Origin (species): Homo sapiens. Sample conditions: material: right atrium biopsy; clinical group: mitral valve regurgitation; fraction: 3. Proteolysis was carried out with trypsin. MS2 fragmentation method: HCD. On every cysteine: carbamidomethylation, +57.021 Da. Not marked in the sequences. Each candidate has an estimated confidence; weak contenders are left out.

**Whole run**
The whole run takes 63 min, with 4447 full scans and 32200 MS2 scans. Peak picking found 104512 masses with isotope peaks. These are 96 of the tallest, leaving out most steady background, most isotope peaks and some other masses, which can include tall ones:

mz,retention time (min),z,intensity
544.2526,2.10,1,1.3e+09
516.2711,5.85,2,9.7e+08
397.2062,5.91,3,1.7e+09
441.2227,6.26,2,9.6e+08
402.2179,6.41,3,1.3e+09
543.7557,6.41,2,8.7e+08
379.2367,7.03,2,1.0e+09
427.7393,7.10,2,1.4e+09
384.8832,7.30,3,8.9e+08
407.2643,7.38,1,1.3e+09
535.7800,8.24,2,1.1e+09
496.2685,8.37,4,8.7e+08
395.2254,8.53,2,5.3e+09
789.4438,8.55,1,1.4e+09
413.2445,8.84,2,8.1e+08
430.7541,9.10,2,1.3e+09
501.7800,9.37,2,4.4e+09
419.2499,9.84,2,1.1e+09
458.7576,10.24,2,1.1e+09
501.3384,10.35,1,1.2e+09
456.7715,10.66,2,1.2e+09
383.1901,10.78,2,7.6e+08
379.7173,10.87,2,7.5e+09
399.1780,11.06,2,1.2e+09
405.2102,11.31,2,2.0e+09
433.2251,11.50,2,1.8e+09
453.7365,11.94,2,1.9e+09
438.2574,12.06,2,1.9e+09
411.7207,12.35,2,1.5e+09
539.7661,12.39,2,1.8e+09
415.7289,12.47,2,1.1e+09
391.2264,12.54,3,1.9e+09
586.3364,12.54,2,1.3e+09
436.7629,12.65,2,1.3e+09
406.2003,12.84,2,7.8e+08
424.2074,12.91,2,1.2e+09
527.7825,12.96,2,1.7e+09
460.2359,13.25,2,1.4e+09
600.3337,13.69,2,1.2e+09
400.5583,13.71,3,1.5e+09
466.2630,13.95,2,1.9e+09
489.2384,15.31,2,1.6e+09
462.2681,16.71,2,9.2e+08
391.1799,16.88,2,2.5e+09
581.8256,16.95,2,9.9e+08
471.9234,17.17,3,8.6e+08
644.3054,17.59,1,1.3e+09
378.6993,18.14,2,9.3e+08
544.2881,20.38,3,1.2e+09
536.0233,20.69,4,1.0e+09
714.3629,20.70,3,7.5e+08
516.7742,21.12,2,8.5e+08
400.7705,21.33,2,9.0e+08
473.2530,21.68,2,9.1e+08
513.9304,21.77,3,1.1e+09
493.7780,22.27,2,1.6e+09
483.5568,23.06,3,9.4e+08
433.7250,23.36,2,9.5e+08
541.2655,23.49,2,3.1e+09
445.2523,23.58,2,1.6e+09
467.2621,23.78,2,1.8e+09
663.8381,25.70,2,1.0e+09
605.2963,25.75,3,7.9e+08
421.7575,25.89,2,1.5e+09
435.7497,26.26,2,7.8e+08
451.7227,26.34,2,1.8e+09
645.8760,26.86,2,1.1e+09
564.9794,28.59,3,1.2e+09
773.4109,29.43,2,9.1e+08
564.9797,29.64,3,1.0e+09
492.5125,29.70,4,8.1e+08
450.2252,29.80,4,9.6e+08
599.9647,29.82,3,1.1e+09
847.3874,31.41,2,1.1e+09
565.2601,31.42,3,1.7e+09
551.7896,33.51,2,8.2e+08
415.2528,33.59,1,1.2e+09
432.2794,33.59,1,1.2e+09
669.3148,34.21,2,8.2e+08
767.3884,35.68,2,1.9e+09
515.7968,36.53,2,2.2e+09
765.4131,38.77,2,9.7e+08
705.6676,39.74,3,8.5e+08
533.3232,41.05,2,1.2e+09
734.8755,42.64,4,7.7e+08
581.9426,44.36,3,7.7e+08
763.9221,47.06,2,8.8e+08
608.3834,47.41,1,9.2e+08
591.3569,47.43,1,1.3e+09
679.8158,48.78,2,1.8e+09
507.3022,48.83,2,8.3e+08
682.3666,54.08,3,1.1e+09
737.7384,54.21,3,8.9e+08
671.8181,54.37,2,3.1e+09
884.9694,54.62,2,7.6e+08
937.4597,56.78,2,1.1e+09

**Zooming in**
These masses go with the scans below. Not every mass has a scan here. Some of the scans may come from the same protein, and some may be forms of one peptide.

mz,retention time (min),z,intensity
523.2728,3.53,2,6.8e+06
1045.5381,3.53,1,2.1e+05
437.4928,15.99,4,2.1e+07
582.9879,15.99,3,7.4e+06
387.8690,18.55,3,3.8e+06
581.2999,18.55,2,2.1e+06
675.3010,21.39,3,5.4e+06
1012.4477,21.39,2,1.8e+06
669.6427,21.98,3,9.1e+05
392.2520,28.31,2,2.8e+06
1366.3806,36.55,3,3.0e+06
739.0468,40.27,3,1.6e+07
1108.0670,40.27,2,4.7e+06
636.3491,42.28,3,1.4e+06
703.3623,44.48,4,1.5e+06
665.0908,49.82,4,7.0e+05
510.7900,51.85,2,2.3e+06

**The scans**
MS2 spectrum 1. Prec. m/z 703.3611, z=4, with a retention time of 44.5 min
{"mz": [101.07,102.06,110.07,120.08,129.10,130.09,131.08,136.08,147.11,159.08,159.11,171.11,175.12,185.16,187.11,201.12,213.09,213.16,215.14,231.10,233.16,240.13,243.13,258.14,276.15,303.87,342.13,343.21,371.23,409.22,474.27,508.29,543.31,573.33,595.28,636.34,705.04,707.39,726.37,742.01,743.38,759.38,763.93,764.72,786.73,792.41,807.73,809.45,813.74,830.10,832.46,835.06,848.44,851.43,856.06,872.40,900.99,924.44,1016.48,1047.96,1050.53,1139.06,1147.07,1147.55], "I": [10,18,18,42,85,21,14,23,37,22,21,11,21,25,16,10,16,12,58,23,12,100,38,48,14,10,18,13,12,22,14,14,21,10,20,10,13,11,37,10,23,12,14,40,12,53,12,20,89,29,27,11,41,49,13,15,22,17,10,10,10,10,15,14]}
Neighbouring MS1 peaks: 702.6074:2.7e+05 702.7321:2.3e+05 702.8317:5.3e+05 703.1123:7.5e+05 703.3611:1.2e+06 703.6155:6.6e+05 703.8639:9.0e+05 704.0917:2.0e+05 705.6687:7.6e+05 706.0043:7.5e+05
Sequence: ASVLFDTM(ox)QHHLALNRDLSTPGLEK via the M+1 peak
Chance of being right: 80%
Alternatives: ASVLFDTM(ox)Q(deam)HHLALNRDLSTPGLEK (confidence 5%)
From: Microtubule-associated protein 1B (MAP1B, P46821)
Assigned peaks for the leading candidate:
  101.07 Q immonium
  102.06 E immonium
  110.07 H immonium
  120.08 F immonium
  129.10 y_1-H2O
  130.09 y_1-NH3
  131.08 a_2
  147.11 y_1
  159.08 b_2
  159.11 int(SV-CO)
  171.11 int(GL)
  185.16 int(VL-CO)
  187.11 int(SV)
  201.12 int(LS)
  213.16 int(VL)
  215.14 int(LE-CO)
  240.13 b_3-H2O
  243.13 int(LE)
  258.14 b_3
  276.15 y_2
  371.23 b_4
  543.31 y_5
  707.39 y_13++
  726.37 y_19+++
  763.93 y_14++
  764.72 y_20+++
  807.73 b_22+++
  813.74 y_21+++
  832.46 y_15++
  851.43 y_22+++
  900.99 y_16++

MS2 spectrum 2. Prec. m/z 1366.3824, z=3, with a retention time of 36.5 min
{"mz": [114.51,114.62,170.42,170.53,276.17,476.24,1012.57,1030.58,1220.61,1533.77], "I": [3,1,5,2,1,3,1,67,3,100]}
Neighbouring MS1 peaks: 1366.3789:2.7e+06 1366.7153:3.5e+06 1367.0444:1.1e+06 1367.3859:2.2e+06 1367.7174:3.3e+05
Sequence: unknown

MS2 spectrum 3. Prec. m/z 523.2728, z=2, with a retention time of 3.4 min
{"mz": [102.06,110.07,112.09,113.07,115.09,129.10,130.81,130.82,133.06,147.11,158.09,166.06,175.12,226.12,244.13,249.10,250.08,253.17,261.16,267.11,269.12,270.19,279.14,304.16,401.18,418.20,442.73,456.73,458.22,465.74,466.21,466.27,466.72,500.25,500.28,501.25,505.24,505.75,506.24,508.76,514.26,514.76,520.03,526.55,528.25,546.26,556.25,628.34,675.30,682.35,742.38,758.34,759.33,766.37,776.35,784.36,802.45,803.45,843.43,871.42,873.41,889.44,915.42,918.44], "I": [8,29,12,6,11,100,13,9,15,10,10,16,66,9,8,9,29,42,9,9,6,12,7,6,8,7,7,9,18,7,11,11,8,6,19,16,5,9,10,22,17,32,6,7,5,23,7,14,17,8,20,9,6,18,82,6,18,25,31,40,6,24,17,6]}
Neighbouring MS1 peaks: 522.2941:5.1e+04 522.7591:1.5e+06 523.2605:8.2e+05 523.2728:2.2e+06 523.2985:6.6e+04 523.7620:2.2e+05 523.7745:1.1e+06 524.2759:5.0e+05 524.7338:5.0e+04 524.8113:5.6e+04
Sequence: LRTEQNER
Chance of being right: 99%
From: Kinectin (KTN1, Q86UP2)
Assigned peaks:
  102.06 E immonium
  112.09 R-NH3 immonium
  158.09 y_1-NH3
  175.12 y_1
  253.17 b_2-NH3
  270.19 b_2
  304.16 y_2
  401.18 y_3-NH3
  418.20 y_3
  458.22 y_7-NH3++
  500.28 b_4
  514.26 prec-H2O++
  514.76 prec-NH3++
  528.25 y_4-H2O
  546.26 y_4
  628.34 b_5
  675.30 y_5
  742.38 b_6
  758.34 y_6-H2O
  759.33 y_6-NH3
  776.35 y_6
  843.43 a_7
  871.42 b_7
  915.42 y_7-NH3

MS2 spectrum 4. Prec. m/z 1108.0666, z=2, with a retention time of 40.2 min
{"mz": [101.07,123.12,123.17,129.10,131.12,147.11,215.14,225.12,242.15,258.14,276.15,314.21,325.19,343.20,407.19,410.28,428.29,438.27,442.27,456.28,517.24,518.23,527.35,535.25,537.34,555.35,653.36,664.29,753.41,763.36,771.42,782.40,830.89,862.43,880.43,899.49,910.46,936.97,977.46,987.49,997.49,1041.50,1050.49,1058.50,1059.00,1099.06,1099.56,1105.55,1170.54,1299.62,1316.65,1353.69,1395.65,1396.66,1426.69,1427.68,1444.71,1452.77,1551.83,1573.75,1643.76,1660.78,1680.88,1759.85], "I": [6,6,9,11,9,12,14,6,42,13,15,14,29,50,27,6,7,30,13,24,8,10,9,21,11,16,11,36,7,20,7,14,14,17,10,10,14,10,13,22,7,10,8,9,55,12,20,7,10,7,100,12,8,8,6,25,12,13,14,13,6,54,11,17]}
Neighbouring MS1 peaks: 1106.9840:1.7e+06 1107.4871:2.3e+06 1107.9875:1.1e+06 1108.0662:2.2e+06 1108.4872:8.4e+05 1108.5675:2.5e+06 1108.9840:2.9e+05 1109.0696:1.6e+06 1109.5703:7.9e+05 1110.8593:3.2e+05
Sequence: LQTLVSEQPNKDVVEQMEK
Chance of being right: 99%
From: Kinectin (KTN1, Q86UP2)
Assigned peaks:
  101.07 Q immonium
  129.10 y_1-H2O
  147.11 y_1
  215.14 int(TL)
  225.12 b_2-NH3
  242.15 b_2
  258.14 y_2-H2O
  276.15 y_2
  314.21 int(TLV)
  325.19 b_3-H2O
  343.20 b_3
  407.19 y_3
  428.29 a_4
  438.27 b_4-H2O
  442.27 int(QTLV)
  456.28 b_4
  517.24 y_4-H2O
  518.23 y_4-NH3
  527.35 a_5
  535.25 y_4
  537.34 b_5-H2O
  555.35 b_5
  653.36 int(PNKDVV)
  664.29 y_5
  753.41 b_7-H2O
  763.36 y_6
  771.42 b_7
  830.89 y_14++
  862.43 y_7
  880.43 y_15++
  899.49 b_8
  936.97 y_16++
  977.46 y_8
  987.49 y_17++
  1099.06 prec-H2O++
  1099.56 prec-NH3++
  1105.55 y_9
  1299.62 y_11-NH3
  1316.65 y_11
  1353.69 b_12
  1426.69 y_12-H2O
  1427.68 y_12-NH3
  1444.71 y_12
  1452.77 b_13
  1551.83 b_14
  1573.75 y_13
  1643.76 y_14-NH3
  1660.78 y_14
  1680.88 b_15
  1759.85 y_15

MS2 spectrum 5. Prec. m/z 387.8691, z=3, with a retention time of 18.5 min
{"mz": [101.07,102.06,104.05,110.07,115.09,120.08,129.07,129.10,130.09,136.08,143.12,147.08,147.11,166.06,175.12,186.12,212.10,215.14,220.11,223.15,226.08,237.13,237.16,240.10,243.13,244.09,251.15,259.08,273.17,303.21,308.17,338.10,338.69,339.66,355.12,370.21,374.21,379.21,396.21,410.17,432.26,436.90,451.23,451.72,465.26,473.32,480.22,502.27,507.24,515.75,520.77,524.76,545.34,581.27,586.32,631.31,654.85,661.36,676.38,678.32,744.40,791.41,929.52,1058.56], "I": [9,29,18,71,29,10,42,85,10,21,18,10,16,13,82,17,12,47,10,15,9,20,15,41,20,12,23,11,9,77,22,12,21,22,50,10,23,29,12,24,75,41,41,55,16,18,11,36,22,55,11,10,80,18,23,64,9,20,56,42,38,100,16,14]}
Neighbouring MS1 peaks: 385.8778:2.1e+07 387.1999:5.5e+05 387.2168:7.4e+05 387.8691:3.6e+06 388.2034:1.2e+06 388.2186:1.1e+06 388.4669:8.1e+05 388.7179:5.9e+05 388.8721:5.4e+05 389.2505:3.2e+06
Sequence: IEQDMLEKR
Chance of being right: 99%
From: Nexilin (NEXN, Q0ZGT2)
Assigned peaks:
  101.07 Q immonium
  102.06 E immonium
  104.05 M immonium
  175.12 y_1
  215.14 a_2
  243.13 b_2
  244.09 int(QD)
  273.17 y_4++
  303.21 y_2
  338.69 y_5++
  396.21 y_6++
  432.26 y_3
  451.23 y_7-H2O++
  451.72 y_7-NH3++
  515.75 y_8-H2O++
  524.76 y_8++
  545.34 y_4
  676.38 y_5
  791.41 y_6
Looks chimeric with: AAVHLEGKIEQAQR (4+), giving y_3 374.21, y_4 502.27, y_5 631.31, y_6 744.40, y_8 929.52, y_9 1058.56

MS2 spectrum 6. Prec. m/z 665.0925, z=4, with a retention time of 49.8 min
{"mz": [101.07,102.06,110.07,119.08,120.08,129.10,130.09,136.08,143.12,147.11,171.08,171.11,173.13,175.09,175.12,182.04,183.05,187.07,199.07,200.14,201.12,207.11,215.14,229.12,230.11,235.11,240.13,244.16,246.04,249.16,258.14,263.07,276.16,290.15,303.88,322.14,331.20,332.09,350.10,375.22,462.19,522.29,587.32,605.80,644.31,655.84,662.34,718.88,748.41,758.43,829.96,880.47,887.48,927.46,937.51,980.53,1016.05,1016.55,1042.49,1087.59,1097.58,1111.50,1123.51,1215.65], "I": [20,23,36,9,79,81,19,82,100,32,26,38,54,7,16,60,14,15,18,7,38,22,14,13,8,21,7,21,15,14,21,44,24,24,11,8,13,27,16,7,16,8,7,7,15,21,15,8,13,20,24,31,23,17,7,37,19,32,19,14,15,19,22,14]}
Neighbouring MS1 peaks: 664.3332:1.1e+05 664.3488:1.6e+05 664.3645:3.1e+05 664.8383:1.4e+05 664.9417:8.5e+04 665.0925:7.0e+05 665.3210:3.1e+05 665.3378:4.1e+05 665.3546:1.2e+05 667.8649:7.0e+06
Sequence: DM(ox)SLYASLTSEKVQSLEGEKLSPK via the M+1 peak
Chance of being right: 99%
From: Microtubule-associated protein 1B (MAP1B, P46821)
Assigned peaks:
  101.07 Q immonium
  102.06 E immonium
  129.10 y_1-H2O
  130.09 y_1-NH3
  136.08 Y immonium
  147.11 y_1
  199.07 b_2-CH4SO
  244.16 y_2
  263.07 b_2
  322.14 int(YAS)
  331.20 y_3
  332.09 b_3-H2O
  350.10 b_3
  587.32 y_16+++
  758.43 y_7
  829.96 y_15++
  880.47 y_16++
  887.48 y_8
  980.53 y_18++
  1016.05 y_19++
  1016.55 y_19++ M+1
  1087.59 y_10
  1097.58 y_20++
  1215.65 y_11

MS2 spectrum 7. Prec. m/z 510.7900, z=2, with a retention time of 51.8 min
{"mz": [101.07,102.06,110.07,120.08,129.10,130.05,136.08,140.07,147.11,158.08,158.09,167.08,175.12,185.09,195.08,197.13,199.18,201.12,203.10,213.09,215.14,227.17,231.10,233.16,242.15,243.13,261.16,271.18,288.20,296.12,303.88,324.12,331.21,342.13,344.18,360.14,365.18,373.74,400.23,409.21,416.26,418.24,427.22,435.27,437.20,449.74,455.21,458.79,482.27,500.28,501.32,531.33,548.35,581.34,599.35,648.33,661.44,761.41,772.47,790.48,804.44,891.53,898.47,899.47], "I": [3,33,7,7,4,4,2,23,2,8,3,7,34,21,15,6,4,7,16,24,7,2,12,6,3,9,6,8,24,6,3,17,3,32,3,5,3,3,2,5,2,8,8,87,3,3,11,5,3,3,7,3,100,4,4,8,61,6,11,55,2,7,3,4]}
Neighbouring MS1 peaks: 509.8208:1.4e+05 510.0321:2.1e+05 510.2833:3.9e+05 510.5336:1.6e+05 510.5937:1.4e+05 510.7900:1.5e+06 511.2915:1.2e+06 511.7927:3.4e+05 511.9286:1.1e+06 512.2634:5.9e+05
Sequence: ETELLFLR
Chance of being right: 99%
From: Obscurin-like protein 1 (OBSL1, O75147)
Assigned peaks:
  102.06 a_1
  120.08 F immonium
  158.09 y_1-NH3
  175.12 y_1
  199.18 int(LL-CO)
  203.10 a_2
  213.09 b_2-H2O
  215.14 int(EL-CO)
  227.17 int(LL)
  231.10 b_2
  233.16 int(LF-CO)
  243.13 int(EL)
  261.16 int(LF)
  271.18 y_2-NH3
  288.20 y_2
  342.13 b_3-H2O
  344.18 int(TEL)
  360.14 b_3
  418.24 y_3-NH3
  435.27 y_3
  455.21 b_4-H2O
  531.33 y_4-NH3
  548.35 y_4
  661.44 y_5
  772.47 y_6-H2O
  790.48 y_6
  891.53 y_7

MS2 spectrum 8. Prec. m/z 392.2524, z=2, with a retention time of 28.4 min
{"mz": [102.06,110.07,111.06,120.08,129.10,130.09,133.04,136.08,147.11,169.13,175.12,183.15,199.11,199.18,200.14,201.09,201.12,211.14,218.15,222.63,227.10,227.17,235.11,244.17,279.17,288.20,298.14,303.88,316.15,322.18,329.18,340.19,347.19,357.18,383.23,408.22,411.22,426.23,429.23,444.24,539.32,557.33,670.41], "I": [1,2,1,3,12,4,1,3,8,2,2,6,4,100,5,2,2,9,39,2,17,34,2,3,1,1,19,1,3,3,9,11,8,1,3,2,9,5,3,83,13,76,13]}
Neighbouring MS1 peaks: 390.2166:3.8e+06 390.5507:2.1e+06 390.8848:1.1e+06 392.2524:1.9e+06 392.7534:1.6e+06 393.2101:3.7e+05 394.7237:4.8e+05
Sequence: LILPEAK
Chance of being right: 99%
From: Obscurin-like protein 1 (OBSL1, O75147)
Assigned peaks:
  102.06 E immonium
  129.10 y_1-H2O
  130.09 y_1-NH3
  147.11 y_1
  183.15 int(LP-CO)
  199.11 int(PE-CO)
  199.18 a_2
  200.14 y_2-H2O
  201.09 int(EA)
  201.12 y_2-NH3
  211.14 int(LP)
  218.15 y_2
  222.63 y_4++
  227.10 int(PE)
  227.17 b_2
  279.17 y_5++
  298.14 int(PEA)
  322.18 int(LPE-H2O)
  329.18 y_3-H2O
  340.19 int(LPE)
  347.19 y_3
  411.22 int(LPEA)
  426.23 y_4-H2O
  444.24 y_4
  539.32 y_5-H2O
  557.33 y_5
  670.41 y_6

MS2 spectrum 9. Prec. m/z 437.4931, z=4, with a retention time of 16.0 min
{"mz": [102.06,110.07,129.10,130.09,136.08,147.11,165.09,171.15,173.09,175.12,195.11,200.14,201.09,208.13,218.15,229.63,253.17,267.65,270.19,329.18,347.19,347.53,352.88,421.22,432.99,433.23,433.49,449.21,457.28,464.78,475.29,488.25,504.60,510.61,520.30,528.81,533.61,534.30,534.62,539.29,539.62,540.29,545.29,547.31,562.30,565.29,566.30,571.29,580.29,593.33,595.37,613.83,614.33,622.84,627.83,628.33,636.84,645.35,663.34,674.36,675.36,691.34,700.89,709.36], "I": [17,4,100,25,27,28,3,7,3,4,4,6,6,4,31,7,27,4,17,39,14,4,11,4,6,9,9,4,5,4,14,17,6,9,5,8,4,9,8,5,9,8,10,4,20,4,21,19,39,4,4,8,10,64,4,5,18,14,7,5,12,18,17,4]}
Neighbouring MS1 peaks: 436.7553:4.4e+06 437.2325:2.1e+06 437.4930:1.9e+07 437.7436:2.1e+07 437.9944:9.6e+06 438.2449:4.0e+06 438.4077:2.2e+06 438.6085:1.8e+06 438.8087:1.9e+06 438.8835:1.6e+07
Sequence: IRYEEQRPSLKEAK
Chance of being right: 99%
From: Nexilin (NEXN, Q0ZGT2)
Assigned peaks:
  102.06 E immonium
  129.10 y_1-H2O
  130.09 y_1-NH3
  136.08 Y immonium
  147.11 y_1
  165.09 y_3-H2O++
  173.09 int(EA-CO)
  200.14 y_2-H2O
  201.09 int(EA)
  218.15 y_2
  229.63 y_4-NH3++
  253.17 b_2-NH3
  270.19 b_2
  329.18 y_3-H2O
  347.19 y_3
  352.88 y_9+++
  432.99 prec-H2O++++
  433.23 prec-NH3++++
  433.49 prec-NH3++++ M+1
  449.21 int(RYE)
  457.28 y_4-H2O
  464.78 y_8++
  475.29 y_4
  488.25 b_7++
  510.61 b_12+++
  520.30 y_9-NH3++
  528.81 y_9++
  545.29 y_13+++
  562.30 b_4
  571.29 b_9-H2O++
  580.29 b_9++
  593.33 y_10++
  627.83 b_10-H2O++
  628.33 b_10-NH3++
  636.84 b_10++
  663.34 a_5
  691.34 b_5
  700.89 b_11++

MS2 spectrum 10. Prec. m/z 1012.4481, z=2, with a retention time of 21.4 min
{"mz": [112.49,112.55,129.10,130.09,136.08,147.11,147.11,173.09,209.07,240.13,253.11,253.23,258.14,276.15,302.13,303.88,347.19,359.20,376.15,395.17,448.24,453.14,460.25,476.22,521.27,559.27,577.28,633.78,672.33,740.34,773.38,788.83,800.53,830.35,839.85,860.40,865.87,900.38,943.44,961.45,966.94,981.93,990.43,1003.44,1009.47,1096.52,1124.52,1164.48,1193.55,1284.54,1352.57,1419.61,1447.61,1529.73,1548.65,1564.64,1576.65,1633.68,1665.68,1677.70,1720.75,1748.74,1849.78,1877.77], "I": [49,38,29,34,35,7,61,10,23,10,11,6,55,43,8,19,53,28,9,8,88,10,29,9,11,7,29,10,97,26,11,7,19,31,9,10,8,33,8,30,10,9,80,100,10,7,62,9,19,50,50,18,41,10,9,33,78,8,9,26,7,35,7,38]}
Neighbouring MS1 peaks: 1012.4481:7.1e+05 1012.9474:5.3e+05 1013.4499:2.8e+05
Sequence: TTRTPDTSTYCYETAEK
Chance of being right: 99%
From: Microtubule-associated protein 1B (MAP1B, P46821)
Assigned peaks:
  129.10 y_1-H2O
  130.09 y_1-NH3
  136.08 Y immonium
  147.11 y_1
  173.09 int(TA)
  258.14 y_2-H2O
  276.15 y_2
  302.13 int(ETA)
  347.19 y_3
  359.20 b_3
  448.24 y_4
  453.14 int(CYE)
  460.25 b_4
  559.27 y_5-H2O
  577.28 y_5
  633.78 b_11-H2O++
  672.33 b_6
  740.34 y_6
  773.38 b_7
  788.83 b_13++
  830.35 b_14-H2O++
  860.40 b_8
  865.87 b_15-H2O++
  900.38 y_7
  943.44 b_9-H2O
  961.45 b_9
  1003.44 prec-H2O++
  1096.52 a_10
  1124.52 b_10
  1164.48 y_9
  1284.54 b_11
  1352.57 y_11
  1419.61 a_12
  1447.61 b_12
  1548.65 a_13
  1564.64 y_13
  1576.65 b_13
  1665.68 y_14
  1677.70 b_14
  1720.75 a_15
  1748.74 b_15
  1849.78 a_16
  1877.77 b_16

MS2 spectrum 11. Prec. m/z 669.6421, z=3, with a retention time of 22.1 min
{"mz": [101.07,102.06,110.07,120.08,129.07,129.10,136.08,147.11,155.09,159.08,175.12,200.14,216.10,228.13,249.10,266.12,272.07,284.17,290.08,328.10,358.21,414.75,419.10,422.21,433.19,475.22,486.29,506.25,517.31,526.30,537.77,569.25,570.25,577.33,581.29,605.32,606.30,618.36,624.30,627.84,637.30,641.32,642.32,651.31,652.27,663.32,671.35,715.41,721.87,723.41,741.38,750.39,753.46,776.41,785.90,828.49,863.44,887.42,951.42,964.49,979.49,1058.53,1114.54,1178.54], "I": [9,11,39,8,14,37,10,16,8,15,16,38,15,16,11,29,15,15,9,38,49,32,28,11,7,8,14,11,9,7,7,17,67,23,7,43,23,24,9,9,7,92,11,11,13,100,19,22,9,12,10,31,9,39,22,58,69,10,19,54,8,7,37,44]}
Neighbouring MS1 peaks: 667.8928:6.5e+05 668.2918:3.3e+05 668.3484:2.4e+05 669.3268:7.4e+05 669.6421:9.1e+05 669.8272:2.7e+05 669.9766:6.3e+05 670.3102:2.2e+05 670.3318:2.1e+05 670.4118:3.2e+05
Sequence: ECM(ox)AGTSGSEEVKVLEHK
Chance of being right: 99%
From: Kinectin (KTN1, Q86UP2)
Assigned peaks:
  102.06 a_1
  110.07 H immonium
  129.10 y_1-H2O
  147.11 y_1
  272.07 b_2-H2O
  284.17 y_2
  290.08 b_2
  419.10 b_3-H2O
  526.30 y_4
  627.84 y_11++
  671.35 y_12++
  721.87 y_13++
  741.38 y_14-H2O++
  750.39 y_14++
  753.46 y_6
  785.90 y_15++
Looks chimeric with: ASSQTSLGGTICR (2+), giving b_2 159.08, y_1 175.12, b_5 475.22, y_5 606.30, y_6 663.32, y_7 776.41, y_8 863.44, y_9 964.49

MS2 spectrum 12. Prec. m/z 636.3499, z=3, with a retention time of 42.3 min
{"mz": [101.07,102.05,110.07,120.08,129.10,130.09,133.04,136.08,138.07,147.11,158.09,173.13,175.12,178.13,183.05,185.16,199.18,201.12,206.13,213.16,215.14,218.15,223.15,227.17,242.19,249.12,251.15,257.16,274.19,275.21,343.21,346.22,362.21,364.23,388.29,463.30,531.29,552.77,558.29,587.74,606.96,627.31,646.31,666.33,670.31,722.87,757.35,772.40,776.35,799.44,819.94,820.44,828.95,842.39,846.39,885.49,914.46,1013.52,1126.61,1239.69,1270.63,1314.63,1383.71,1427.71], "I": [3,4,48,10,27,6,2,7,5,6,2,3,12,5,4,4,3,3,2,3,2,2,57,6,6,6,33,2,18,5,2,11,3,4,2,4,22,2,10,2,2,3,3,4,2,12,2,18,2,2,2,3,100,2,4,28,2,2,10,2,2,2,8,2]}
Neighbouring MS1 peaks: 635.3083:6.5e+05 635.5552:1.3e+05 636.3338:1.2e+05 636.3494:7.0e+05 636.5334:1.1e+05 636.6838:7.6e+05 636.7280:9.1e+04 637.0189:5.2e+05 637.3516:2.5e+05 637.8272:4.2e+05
Sequence: HILVLSELRAEDAGEVR
Chance of being right: 99%
From: Obscurin-like protein 1 (OBSL1, O75147)
Assigned peaks:
  102.05 E immonium
  110.07 H immonium
  158.09 y_1-NH3
  173.13 int(LS-CO)
  175.12 y_1
  185.16 int(LV-CO)
  199.18 int(IL-CO)
  201.12 int(LS)
  213.16 int(LV)
  223.15 a_2
  227.17 int(IL)
  251.15 b_2
  257.16 y_2-NH3
  274.19 y_2
  346.22 b_3-H2O
  364.23 b_3
  463.30 b_4
  531.29 y_5
  558.29 y_10++
  646.31 y_6
  666.33 y_12++
  722.87 y_13++
  757.35 y_7-H2O
  772.40 y_14++
  819.94 y_15-H2O++
  820.44 y_15-NH3++
  828.95 y_15++
  846.39 y_8
  885.49 y_16++
  1314.63 y_12-NH3
  1427.71 y_13-NH3

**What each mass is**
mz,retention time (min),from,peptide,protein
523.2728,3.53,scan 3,LRTEQNER,KTN1
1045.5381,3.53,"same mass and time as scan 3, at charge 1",LRTEQNER,KTN1
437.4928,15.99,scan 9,IRYEEQRPSLKEAK,NEXN
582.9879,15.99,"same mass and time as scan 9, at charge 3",IRYEEQRPSLKEAK,NEXN
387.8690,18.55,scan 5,IEQDMLEKR,NEXN
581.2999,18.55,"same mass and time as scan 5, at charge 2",IEQDMLEKR,NEXN
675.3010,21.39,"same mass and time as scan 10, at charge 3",TTRTPDTSTYCYETAEK,MAP1B
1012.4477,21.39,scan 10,TTRTPDTSTYCYETAEK,MAP1B
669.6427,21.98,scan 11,ECM(ox)AGTSGSEEVKVLEHK,KTN1
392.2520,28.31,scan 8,LILPEAK,OBSL1
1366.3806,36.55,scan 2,unknown,-
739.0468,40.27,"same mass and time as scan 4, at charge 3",LQTLVSEQPNKDVVEQMEK,KTN1
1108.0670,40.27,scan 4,LQTLVSEQPNKDVVEQMEK,KTN1
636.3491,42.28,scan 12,HILVLSELRAEDAGEVR,OBSL1
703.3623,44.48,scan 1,ASVLFDTM(ox)QHHLALNRDLSTPGLEK via the M+1 peak (uncertain),MAP1B
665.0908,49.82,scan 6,DM(ox)SLYASLTSEKVQSLEGEKLSPK via the M+1 peak,MAP1B
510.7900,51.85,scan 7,ETELLFLR,OBSL1

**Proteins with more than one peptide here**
- Scans 1, 6 and 10: 3 peptides of Microtubule-associated protein 1B (MAP1B, P46821). These scans cover residues 1758-1781, 1834-1858 and 2031-2047 of its 2468 residues.
- Scans 3, 4 and 11: 3 peptides of Kinectin (KTN1, Q86UP2). These scans cover residues 717-735, 1104-1121 and 1269-1276 of its 1357 residues.
- Scans 5 and 9: 2 peptides of Nexilin (NEXN, Q0ZGT2). These scans cover residues 129-137 and 210-223 of its 675 residues.
- Scans 7, 8 and 12: 3 peptides of Obscurin-like protein 1 (OBSL1, O75147). These scans cover residues 773-779, 1446-1453 and 1773-1789 of its 1896 residues.